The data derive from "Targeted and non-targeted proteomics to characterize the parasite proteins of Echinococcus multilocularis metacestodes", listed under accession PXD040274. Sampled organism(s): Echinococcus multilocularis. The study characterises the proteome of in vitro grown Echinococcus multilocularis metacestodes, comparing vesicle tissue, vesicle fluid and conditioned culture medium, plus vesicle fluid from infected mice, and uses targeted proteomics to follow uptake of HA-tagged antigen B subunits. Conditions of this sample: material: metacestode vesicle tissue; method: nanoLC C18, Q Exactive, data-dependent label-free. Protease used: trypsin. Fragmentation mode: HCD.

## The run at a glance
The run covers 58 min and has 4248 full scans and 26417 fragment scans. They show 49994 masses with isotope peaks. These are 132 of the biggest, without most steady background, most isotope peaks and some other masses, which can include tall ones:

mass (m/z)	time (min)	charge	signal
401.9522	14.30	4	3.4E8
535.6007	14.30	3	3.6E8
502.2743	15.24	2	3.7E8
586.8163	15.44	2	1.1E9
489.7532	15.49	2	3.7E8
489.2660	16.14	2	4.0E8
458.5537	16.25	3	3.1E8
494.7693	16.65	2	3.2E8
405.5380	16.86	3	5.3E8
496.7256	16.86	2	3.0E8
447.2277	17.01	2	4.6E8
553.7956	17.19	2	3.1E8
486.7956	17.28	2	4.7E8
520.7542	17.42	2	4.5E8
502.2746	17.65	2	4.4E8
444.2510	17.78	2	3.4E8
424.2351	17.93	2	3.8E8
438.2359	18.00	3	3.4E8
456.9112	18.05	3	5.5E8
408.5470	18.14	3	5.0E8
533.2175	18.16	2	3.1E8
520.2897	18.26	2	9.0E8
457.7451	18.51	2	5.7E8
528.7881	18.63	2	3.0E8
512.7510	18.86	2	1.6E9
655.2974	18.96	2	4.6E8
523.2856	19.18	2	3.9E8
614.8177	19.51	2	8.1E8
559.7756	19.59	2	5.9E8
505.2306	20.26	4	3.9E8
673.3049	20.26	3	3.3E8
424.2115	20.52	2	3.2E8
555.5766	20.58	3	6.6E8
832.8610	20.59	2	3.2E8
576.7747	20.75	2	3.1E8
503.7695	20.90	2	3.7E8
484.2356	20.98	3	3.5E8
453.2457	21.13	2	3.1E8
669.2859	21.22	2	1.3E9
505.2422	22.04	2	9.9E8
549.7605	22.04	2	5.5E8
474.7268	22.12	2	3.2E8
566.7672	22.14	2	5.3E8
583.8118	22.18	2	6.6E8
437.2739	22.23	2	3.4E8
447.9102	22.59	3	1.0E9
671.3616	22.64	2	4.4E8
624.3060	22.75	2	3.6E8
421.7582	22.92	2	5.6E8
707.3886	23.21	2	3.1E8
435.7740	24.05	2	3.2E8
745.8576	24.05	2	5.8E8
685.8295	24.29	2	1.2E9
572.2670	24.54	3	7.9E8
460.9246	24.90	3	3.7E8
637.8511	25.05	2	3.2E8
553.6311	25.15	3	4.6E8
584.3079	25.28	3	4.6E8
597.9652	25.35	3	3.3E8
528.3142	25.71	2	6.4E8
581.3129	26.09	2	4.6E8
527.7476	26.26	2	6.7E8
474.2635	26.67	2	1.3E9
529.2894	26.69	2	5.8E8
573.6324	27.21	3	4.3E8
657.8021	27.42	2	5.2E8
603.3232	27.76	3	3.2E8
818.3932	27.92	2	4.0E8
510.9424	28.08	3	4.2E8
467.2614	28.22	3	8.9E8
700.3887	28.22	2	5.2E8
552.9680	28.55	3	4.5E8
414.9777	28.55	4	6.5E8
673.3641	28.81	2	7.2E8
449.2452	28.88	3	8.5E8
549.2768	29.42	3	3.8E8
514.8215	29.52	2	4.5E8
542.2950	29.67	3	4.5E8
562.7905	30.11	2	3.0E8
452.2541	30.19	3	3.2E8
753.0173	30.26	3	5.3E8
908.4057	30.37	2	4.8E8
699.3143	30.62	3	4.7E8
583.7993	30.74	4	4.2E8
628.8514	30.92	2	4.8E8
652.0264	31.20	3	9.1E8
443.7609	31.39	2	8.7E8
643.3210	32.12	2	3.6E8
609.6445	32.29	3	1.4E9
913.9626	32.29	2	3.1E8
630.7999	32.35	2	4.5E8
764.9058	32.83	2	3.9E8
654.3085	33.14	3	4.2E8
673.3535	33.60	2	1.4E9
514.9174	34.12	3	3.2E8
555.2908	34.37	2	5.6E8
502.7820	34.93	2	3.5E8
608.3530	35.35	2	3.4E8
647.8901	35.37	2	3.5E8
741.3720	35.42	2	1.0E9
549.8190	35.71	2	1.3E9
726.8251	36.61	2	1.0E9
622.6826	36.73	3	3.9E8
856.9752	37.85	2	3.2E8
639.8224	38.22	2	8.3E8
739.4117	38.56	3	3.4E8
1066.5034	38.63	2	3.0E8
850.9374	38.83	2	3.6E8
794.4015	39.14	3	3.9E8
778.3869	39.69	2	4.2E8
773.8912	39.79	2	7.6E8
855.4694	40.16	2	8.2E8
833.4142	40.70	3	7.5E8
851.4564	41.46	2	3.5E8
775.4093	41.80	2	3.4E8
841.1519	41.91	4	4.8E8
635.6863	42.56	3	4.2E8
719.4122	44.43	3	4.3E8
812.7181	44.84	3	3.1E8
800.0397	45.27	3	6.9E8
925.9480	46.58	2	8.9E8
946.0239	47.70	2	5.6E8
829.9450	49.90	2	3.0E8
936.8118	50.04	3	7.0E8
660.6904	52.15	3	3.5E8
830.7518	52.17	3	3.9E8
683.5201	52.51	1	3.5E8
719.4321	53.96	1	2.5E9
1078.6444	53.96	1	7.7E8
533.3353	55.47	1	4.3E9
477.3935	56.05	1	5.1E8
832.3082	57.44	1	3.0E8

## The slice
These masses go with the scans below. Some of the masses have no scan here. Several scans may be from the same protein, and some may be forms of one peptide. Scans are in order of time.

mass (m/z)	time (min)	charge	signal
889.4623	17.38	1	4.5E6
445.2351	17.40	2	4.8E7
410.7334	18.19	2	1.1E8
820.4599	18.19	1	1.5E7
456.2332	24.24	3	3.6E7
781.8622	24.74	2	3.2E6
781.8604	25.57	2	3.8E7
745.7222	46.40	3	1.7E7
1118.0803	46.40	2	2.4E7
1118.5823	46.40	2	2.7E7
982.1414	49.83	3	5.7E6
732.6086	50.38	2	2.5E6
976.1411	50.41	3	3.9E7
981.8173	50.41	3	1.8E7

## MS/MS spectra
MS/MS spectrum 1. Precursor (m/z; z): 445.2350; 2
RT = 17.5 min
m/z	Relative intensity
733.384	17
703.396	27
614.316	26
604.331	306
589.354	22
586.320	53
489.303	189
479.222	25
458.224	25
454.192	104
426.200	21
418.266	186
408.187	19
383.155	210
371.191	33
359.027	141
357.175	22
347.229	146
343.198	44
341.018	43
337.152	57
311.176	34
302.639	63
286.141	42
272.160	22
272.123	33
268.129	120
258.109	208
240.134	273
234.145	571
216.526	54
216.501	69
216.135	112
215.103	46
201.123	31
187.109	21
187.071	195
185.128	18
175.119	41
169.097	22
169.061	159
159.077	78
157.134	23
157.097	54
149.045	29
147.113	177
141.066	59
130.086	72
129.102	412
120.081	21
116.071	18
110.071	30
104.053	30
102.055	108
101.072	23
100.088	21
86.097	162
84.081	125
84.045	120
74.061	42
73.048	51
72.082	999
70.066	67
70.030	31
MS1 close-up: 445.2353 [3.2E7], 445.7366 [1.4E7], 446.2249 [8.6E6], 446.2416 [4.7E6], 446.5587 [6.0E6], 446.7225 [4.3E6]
Putative peptide: EGVDAAISK
ID confidence: confident
Protein: Calnexin (EmuJ_000875100, A0A068YFY2)
Assignments: 72.082 imm. V, 84.045 imm. E-H2O, 84.081 imm. K-NH3, 86.097 imm. L/I, 102.055 a1+, 129.102 y1-H2O+, 130.086 y1-NH3+, 147.113 y1+, 157.097 GV internal, 157.134 AI-CO internal, 159.077 a2+, 169.061 b2-H2O+, 185.128 AI internal, 187.071 b2+, 187.109 VD-CO internal, 201.123 y4-NH3++, 215.103 VD internal, 216.135 y2-H2O+, 234.145 y2+, 258.109 DAA internal, 268.129 b3-H2O+, 272.123 GVD internal, 272.160 AIS internal, 286.141 b3+, 343.198 y7-H2O++, 347.229 y3+, 357.175 VDAA internal, 371.191 DAAI internal, 383.155 b4-H2O+, 418.266 y4+, 454.192 b5-H2O+, 489.303 y5+, 586.320 y6-H2O+, 604.331 y6+, 703.396 y7+

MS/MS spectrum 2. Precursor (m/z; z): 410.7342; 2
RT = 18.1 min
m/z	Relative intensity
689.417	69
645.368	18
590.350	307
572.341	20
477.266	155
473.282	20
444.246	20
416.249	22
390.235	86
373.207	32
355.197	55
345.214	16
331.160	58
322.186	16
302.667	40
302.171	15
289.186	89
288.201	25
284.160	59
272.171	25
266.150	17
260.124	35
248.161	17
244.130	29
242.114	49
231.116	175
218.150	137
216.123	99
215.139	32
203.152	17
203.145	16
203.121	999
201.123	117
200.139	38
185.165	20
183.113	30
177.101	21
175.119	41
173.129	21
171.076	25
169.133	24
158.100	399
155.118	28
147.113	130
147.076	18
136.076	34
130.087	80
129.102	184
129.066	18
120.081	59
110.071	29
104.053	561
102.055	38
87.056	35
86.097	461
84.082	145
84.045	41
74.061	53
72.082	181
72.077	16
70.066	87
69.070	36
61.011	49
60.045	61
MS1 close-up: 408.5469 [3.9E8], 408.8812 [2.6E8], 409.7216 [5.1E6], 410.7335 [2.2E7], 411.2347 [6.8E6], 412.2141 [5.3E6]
Putative peptide: MVLSTAAK
ID confidence: confident
Protein: Calnexin (EmuJ_000875100, A0A068YFY2)
Assignments: 60.045 imm. S, 72.082 imm. V, 74.061 imm. T, 84.082 imm. K-NH3, 86.097 imm. L/I, 104.053 imm. M, 129.102 y1-H2O+, 130.087 y1-NH3+, 147.113 y1+, 200.139 y2-H2O+, 201.123 y2-NH3+, 203.121 a2+, 218.150 y2+, 231.116 b2+, 242.114 STA-H2O internal, 244.130 TAA internal, 260.124 STA internal, 284.160 LST-H2O internal, 289.186 y3+, 302.171 LST internal, 331.160 STAA internal, 345.214 y7++, 373.207 y4-NH3+, 390.235 y4+, 477.266 y5+, 572.341 y6-H2O+, 590.350 y6+, 689.417 y7+

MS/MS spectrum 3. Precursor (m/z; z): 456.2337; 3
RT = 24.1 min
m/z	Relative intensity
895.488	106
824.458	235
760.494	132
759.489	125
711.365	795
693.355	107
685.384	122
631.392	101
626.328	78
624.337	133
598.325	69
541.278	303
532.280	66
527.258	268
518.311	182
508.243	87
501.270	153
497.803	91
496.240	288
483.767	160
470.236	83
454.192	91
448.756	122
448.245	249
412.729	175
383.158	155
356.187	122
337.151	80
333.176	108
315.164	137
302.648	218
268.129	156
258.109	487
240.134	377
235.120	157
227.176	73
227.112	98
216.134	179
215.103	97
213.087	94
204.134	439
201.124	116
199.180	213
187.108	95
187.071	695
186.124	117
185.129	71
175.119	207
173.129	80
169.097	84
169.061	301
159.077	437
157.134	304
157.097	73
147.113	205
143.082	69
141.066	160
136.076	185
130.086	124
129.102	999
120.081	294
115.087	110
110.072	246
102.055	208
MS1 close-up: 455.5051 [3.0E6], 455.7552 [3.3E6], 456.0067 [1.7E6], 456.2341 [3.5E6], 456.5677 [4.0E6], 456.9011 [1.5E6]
Against scan 1, this peptide measures about 477.22 Da heavier. Shared peaks include that scan's b2+ and y1+. Shifted by that mass: that scan's y2+ to 711.365 (y6+ here), y3+ to 824.458 (y7+ here), y4+ to 895.488 (y8+ here).
Putative peptide: EGVDAAISKYEGK
ID confidence: confident
Protein: Calnexin (EmuJ_000875100, A0A068YFY2)
Assignments: 102.055 a1+, 115.087 AA-CO internal, 129.102 y1-H2O+, 130.086 y1-NH3+, 136.076 imm. Y, 143.082 AA internal, 147.113 y1+, 157.097 GV internal, 157.134 AI-CO internal, 159.077 a2+, 169.061 b2-H2O+, 173.129 IS-CO internal, 185.129 AI internal, 186.124 y2-H2O+, 187.071 b2+, 187.108 y2-NH3+, 201.124 IS internal, 204.134 y2+, 215.103 VD internal, 216.134 SK internal, 258.109 DAA internal, 268.129 b3-H2O+, 315.164 y3-H2O+, 333.176 y3+, 356.187 y6++, 383.158 b4-H2O+, 412.729 y7++, 448.245 y8++, 454.192 b5-H2O+, 483.767 y9++, 496.240 y4+, 508.243 SKYE internal, 532.280 y10-H2O++, 541.278 y10++, 624.337 y5+, 693.355 y6-H2O+, 711.365 y6+, 824.458 y7+, 895.488 y8+
Likely co-fragmented peptide: SRPEGVAEPHKLPFVR (4+), giving 175.119 y1+, 470.236 b4+, 518.311 y4+, 527.258 b5+, 626.328 b6+, 631.392 y5+, 759.489 y6+

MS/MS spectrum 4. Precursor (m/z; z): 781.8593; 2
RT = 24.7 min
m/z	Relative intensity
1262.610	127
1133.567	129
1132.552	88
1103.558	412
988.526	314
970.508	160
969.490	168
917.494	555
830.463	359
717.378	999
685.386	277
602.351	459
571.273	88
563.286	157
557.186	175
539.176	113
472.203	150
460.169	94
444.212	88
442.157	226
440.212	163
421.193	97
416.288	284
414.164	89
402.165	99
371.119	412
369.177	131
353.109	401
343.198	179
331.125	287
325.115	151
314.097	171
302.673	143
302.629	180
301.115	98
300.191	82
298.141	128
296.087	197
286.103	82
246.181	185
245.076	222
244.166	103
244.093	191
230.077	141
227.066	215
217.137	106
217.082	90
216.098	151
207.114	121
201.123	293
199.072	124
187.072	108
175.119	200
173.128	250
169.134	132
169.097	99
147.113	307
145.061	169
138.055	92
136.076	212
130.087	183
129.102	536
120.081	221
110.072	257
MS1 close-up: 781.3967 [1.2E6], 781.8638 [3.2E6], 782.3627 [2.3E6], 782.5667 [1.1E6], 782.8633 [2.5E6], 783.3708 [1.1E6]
Putative peptide: EDSGADASIDGEGLVK
ID confidence: confident
Protein: Calnexin (EmuJ_000875100, A0A068YFY2)
Assignments: 129.102 y1-H2O+, 130.087 y1-NH3+, 145.061 SG internal, 147.113 y1+, 173.128 SI-CO internal, 187.072 AD internal, 201.123 SI internal, 216.098 SGA internal, 217.082 a2+, 227.066 b2-H2O+, 244.093 GAD internal, 245.076 b2+, 246.181 y2+, 314.097 b3-H2O+, 331.125 DSGA internal, 371.119 b4-H2O+, 416.288 y4+, 442.157 b5-H2O+, 460.169 b5+, 557.186 b6-H2O+, 602.351 y6+, 717.378 y7+, 830.463 y8+, 917.494 y9+, 988.526 y10+, 1103.558 y11+

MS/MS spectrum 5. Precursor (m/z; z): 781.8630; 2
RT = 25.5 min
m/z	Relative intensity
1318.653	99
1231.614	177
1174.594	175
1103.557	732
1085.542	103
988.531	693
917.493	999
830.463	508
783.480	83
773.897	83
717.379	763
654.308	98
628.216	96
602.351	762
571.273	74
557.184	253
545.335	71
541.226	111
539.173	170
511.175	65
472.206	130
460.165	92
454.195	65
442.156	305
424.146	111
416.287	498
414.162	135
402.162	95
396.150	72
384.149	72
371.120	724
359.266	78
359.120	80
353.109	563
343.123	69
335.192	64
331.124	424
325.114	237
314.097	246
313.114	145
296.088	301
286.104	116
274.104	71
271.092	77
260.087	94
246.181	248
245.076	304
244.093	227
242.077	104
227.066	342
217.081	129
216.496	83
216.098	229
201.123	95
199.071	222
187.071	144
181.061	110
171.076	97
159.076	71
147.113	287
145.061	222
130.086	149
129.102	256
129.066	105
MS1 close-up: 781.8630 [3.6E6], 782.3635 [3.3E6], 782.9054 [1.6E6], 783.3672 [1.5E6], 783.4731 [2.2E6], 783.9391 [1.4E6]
The same precursor as scan 4. The peaks in common include scan 4's y2+, y4+, y6+, y7+, y8+, y9+, y10+ and y11+.
Putative peptide: EDSGADASIDGEGLVK
ID confidence: confident
Protein: Calnexin (EmuJ_000875100, A0A068YFY2)
Assignments: 129.066 GA internal, 129.102 y1-H2O+, 130.086 y1-NH3+, 145.061 SG internal, 147.113 y1+, 159.076 AS internal, 187.071 AD internal, 201.123 SI internal, 216.098 SGA internal, 217.081 a2+, 227.066 b2-H2O+, 242.077 DSG-H2O internal, 244.093 GAD internal, 245.076 b2+, 246.181 y2+, 260.087 DSG internal, 274.104 DAS internal, 314.097 b3-H2O+, 331.124 DSGA internal, 359.120 DGEG internal, 359.266 y3+, 371.120 b4-H2O+, 416.287 y4+, 442.156 b5-H2O+, 460.165 b5+, 545.335 y5+, 557.184 b6-H2O+, 602.351 y6+, 628.216 b7-H2O+, 717.379 y7+, 830.463 y8+, 917.493 y9+, 988.531 y10+, 1085.542 y11-H2O+, 1103.557 y11+, 1174.594 y12+, 1231.614 y13+, 1318.653 y14+

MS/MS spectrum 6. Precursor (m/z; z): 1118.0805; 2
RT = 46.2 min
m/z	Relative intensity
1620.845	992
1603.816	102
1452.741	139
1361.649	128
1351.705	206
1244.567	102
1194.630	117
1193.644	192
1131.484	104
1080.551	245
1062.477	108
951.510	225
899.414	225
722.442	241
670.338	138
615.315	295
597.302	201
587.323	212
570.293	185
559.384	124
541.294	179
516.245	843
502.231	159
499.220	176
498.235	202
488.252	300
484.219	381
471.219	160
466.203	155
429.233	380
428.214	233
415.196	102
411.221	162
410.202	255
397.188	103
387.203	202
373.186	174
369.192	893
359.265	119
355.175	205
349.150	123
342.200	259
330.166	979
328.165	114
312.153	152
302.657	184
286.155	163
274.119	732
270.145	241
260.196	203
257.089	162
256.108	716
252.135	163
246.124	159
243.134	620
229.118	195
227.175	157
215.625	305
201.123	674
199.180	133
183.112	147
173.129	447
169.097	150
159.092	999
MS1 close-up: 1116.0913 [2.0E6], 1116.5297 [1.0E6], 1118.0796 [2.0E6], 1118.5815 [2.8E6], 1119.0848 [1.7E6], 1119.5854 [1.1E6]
Putative peptide: WSIEVPATSAIENDYSLVLK
ID confidence: confident
Protein: Calnexin (EmuJ_000875100, A0A068YFY2)
Assignments: 159.092 imm. W, 169.097 PA internal, 173.129 SI-CO internal, 183.112 SI-H2O internal, 201.123 SI internal, 229.118 EV internal, 243.134 IE internal, 246.124 a2+, 252.135 PAT-H2O internal, 256.108 b2-H2O+, 260.196 y2+, 270.145 PAT internal, 274.119 b2+, 312.153 SIE-H2O internal, 330.166 SIE internal, 342.200 IEV internal, 359.265 y3+, 369.192 b3-H2O+, 387.203 b3+, 428.214 AIEN internal, 429.233 SIEV internal, 488.252 a4+, 498.235 b4-H2O+, 516.245 b4+, 541.294 PATSAI internal, 559.384 y5+, 597.302 b5-H2O+, 615.315 b5+, 722.442 y6+, 951.510 y8+, 1080.551 y9+, 1193.644 y10+, 1351.705 y12+, 1452.741 y13+, 1603.816 y15-NH3+, 1620.845 y15+

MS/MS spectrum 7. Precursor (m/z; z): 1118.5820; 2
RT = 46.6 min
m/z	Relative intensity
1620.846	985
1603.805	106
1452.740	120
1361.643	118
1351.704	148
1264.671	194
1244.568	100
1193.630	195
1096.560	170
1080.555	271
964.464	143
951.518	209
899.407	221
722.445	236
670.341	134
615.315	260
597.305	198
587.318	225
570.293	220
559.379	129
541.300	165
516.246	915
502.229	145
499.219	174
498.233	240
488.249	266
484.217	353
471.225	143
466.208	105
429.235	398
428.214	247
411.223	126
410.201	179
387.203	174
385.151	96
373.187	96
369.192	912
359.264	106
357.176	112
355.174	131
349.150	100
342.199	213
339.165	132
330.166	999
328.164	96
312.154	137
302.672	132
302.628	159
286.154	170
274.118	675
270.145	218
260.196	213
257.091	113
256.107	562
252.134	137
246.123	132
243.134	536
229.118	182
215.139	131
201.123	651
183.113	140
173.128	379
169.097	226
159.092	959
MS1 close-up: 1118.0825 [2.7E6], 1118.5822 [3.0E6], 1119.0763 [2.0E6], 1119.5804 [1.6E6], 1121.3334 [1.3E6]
Putative peptide: WSIEVPATSAIENDYSLVLK with an M+1 precursor
ID confidence: confident
Protein: Calnexin (EmuJ_000875100, A0A068YFY2)
Assignments: 159.092 imm. W, 169.097 PA internal, 173.128 SI-CO internal, 183.113 SI-H2O internal, 201.123 SI internal, 215.139 IE-CO internal, 229.118 EV internal, 243.134 IE internal, 246.123 a2+, 252.134 PAT-H2O internal, 256.107 b2-H2O+, 260.196 y2+, 270.145 PAT internal, 274.118 b2+, 312.154 SIE-H2O internal, 330.166 SIE internal, 339.165 IEN-H2O internal, 342.199 IEV internal, 357.176 IEN internal, 359.264 y3+, 369.192 b3-H2O+, 387.203 b3+, 428.214 AIEN internal, 429.235 SIEV internal, 488.249 a4+, 498.233 b4-H2O+, 516.246 b4+, 541.300 PATSAI internal, 559.379 y5+, 587.318 a5+, 597.305 b5-H2O+, 615.315 b5+, 722.445 y6+, 951.518 y8+, 1080.555 y9+, 1193.630 y10+, 1264.671 y11+, 1351.704 y12+, 1452.740 y13+, 1603.805 y15-NH3+, 1620.846 y15+

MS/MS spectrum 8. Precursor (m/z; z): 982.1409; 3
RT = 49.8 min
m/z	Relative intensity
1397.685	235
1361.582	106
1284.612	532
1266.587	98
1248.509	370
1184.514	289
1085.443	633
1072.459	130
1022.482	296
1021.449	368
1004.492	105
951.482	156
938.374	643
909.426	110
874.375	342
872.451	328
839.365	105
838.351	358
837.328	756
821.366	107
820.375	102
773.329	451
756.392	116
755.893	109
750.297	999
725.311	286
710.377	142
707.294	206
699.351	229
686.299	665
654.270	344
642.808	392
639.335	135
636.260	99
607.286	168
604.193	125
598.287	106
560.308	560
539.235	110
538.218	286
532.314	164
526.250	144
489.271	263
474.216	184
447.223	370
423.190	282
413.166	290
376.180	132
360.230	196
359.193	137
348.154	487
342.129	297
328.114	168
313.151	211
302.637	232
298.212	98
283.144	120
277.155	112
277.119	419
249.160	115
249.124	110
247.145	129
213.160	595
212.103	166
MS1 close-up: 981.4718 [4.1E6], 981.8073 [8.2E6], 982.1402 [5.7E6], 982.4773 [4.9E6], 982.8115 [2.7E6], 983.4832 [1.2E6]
Putative peptide: IVFEAPNTPEDAILALYFTSPDDM[Oxidation]EK with an M+2 precursor
ID confidence: confident
Protein: Calnexin (EmuJ_000875100, A0A068YFY2)
Assignments: 212.103 PN internal, 213.160 b2+, 247.145 VF internal, 249.124 FT internal, 249.160 LY-CO internal, 277.119 FE internal, 277.155 LY internal, 298.212 AIL internal, 313.151 PNT internal, 328.114 PDD internal, 342.129 PED internal, 348.154 FEA internal, 359.193 y3-CH4SO+, 360.230 b3+, 413.166 PEDA internal, 423.190 y3+, 447.223 VFEA internal, 474.216 y4-CH4SO+, 489.271 b4+, 526.250 PEDAI internal, 532.314 a5+, 538.218 y4+, 560.308 b5+, 604.193 PDDM[Oxidation]E internal, 639.335 PEDAIL internal, 654.270 PNTPED internal, 686.299 y6-CH4SO+, 750.297 y6+, 773.329 y7-CH4SO+, 837.328 y7+, 872.451 b8+, 874.375 y8-CH4SO+, 938.374 y8+, 1021.449 y9-CH4SO+, 1085.443 y9+, 1184.514 y10-CH4SO+, 1248.509 y10+, 1266.587 b12-H2O+, 1284.612 b12+, 1361.582 y11+, 1397.685 b13+

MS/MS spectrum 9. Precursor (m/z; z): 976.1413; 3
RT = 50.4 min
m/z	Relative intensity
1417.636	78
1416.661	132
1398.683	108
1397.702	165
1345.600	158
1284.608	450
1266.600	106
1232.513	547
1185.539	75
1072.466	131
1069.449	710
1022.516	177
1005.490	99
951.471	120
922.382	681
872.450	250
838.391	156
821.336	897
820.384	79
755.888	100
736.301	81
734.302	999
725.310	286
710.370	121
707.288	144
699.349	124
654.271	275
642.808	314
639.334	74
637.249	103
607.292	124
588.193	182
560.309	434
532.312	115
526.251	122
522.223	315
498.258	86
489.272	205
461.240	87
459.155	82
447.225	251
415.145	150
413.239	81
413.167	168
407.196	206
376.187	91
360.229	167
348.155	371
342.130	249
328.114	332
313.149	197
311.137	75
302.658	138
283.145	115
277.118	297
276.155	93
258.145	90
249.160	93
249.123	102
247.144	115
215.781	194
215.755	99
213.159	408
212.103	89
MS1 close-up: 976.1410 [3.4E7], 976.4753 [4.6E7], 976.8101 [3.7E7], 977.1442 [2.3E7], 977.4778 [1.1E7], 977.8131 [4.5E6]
Putative peptide: IVFEAPNTPEDAILALYFTSPDDMEK
ID confidence: confident
Protein: Calnexin (EmuJ_000875100, A0A068YFY2)
Assignments: 212.103 PN internal, 213.159 b2+, 247.144 VF internal, 249.123 FT internal, 258.145 y2-H2O+, 276.155 y2+, 277.118 FE internal, 283.145 YF-CO internal, 311.137 YF internal, 313.149 PNT internal, 328.114 PDD internal, 342.130 PED internal, 348.155 FEA internal, 360.229 b3+, 376.187 VFE internal, 407.196 y3+, 413.167 PEDA internal, 413.239 DAIL internal, 415.145 SPDD internal, 447.225 VFEA internal, 459.155 PDDM internal, 489.272 b4+, 522.223 y4+, 526.251 PEDAI internal, 532.312 a5+, 560.309 b5+, 588.193 PDDME internal, 637.249 y5+, 639.334 PEDAIL internal, 654.271 PNTPED internal, 734.302 y6+, 821.336 y7+, 872.450 b8+, 922.382 y8+, 1069.449 y9+, 1232.513 y10+, 1266.600 b12-H2O+, 1284.608 b12+, 1345.600 y11+, 1397.702 b13+

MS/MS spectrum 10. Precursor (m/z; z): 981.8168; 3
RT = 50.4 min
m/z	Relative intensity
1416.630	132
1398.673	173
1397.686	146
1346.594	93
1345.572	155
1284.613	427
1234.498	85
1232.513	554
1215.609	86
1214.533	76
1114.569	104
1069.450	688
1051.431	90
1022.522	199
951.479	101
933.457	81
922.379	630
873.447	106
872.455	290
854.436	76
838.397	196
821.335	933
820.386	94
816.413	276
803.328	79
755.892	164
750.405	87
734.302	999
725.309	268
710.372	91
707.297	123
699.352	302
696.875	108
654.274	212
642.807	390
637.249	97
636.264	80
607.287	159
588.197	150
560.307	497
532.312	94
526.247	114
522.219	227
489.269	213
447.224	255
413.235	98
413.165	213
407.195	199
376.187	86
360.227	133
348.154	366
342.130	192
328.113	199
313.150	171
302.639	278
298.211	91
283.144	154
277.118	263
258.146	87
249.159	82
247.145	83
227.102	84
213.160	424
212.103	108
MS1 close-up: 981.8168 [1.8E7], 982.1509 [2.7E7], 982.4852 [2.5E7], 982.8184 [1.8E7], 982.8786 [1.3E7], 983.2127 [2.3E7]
Putative peptide: IVFEAPNTP[Oxidation]EDAILALYFTSPDDMEK with an M+1 precursor
ID confidence: probable
Protein: Calnexin (EmuJ_000875100, A0A068YFY2)
Assignments: 212.103 PN internal, 213.160 b2+, 247.145 VF internal, 258.146 y2-H2O+, 277.118 FE internal, 298.211 AIL internal, 313.150 PNT internal, 328.113 PDD internal, 348.154 FEA internal, 360.227 b3+, 376.187 VFE internal, 407.195 y3+, 413.235 DAIL internal, 447.224 VFEA internal, 489.269 b4+, 522.219 y4+, 532.312 a5+, 560.307 b5+, 588.197 PDDME internal, 637.249 y5+, 734.302 y6+, 803.328 y7-H2O+, 821.335 y7+, 854.436 b8-H2O+, 872.455 b8+, 922.379 y8+, 1051.431 y9-H2O+, 1069.450 y9+, 1232.513 y10+, 1416.630 y12+

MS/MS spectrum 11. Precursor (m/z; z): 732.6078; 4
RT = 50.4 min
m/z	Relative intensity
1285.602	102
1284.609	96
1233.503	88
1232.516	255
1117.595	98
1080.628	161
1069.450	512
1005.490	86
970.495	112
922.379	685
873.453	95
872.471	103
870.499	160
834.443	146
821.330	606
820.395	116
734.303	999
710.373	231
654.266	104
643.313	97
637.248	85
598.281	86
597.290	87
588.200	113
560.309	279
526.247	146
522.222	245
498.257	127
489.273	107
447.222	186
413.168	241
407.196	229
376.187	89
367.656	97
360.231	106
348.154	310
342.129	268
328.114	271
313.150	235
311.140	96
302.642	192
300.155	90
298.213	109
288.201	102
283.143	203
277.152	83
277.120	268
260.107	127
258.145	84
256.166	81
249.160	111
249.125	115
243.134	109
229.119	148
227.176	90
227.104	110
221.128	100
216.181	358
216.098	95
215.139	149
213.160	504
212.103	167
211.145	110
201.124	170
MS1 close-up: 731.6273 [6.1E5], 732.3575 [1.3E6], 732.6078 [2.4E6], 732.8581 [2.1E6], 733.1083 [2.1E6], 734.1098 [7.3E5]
Putative peptide: IVFEAPNTPEDAILALYFTSPDDMEK with an M+1 precursor
ID confidence: probable
Protein: Calnexin (EmuJ_000875100, A0A068YFY2)
Assignments: 212.103 PN internal, 213.160 b2+, 216.098 NT internal, 221.128 FT-CO internal, 227.104 PE internal, 227.176 IL internal, 249.125 FT internal, 249.160 LY-CO internal, 258.145 y2-H2O+, 277.120 FE internal, 277.152 LY internal, 283.143 YF-CO internal, 298.213 AIL internal, 300.155 DAI internal, 311.140 YF internal, 313.150 PNT internal, 328.114 PDD internal, 342.129 PED internal, 348.154 FEA internal, 360.231 b3+, 367.656 y6++, 376.187 VFE internal, 407.196 y3+, 413.168 PEDA internal, 447.222 VFEA internal, 489.273 b4+, 522.222 y4+, 526.247 PEDAI internal, 560.309 b5+, 588.200 PDDME internal, 637.248 y5+, 734.303 y6+, 821.330 y7+, 922.379 y8+, 1069.450 y9+, 1232.516 y10+, 1284.609 b12+, 1285.602 b12+ M+1

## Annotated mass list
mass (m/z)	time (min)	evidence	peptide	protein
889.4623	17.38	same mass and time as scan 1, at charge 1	EGVDAAISK	Calnexin (A0A068YFY2)
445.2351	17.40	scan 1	EGVDAAISK	Calnexin (A0A068YFY2)
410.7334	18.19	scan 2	MVLSTAAK	Calnexin (A0A068YFY2)
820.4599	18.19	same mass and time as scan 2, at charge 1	MVLSTAAK	Calnexin (A0A068YFY2)
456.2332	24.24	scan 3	EGVDAAISKYEGK	Calnexin (A0A068YFY2)
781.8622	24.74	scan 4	EDSGADASIDGEGLVK	Calnexin (A0A068YFY2)
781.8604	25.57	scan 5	EDSGADASIDGEGLVK	Calnexin (A0A068YFY2)
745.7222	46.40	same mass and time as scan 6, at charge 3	WSIEVPATSAIENDYSLVLK	Calnexin (A0A068YFY2)
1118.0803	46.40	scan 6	WSIEVPATSAIENDYSLVLK	Calnexin (A0A068YFY2)
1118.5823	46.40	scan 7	WSIEVPATSAIENDYSLVLK with an M+1 precursor	Calnexin (A0A068YFY2)
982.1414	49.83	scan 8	IVFEAPNTPEDAILALYFTSPDDM[Oxidation]EK with an M+2 precursor	Calnexin (A0A068YFY2)
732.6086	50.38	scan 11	IVFEAPNTPEDAILALYFTSPDDMEK with an M+1 precursor	Calnexin (A0A068YFY2)
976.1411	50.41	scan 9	IVFEAPNTPEDAILALYFTSPDDMEK	Calnexin (A0A068YFY2)
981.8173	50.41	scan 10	IVFEAPNTP[Oxidation]EDAILALYFTSPDDMEK with an M+1 precursor	Calnexin (A0A068YFY2)

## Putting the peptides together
- Scans 1, 2, 3, 4, 5, 6, 7, 8, 9, 10 and 11: 6 peptides of Calnexin (EmuJ_000875100, A0A068YFY2). These scans cover residues 23-38 and 47-113 of its 571 residues.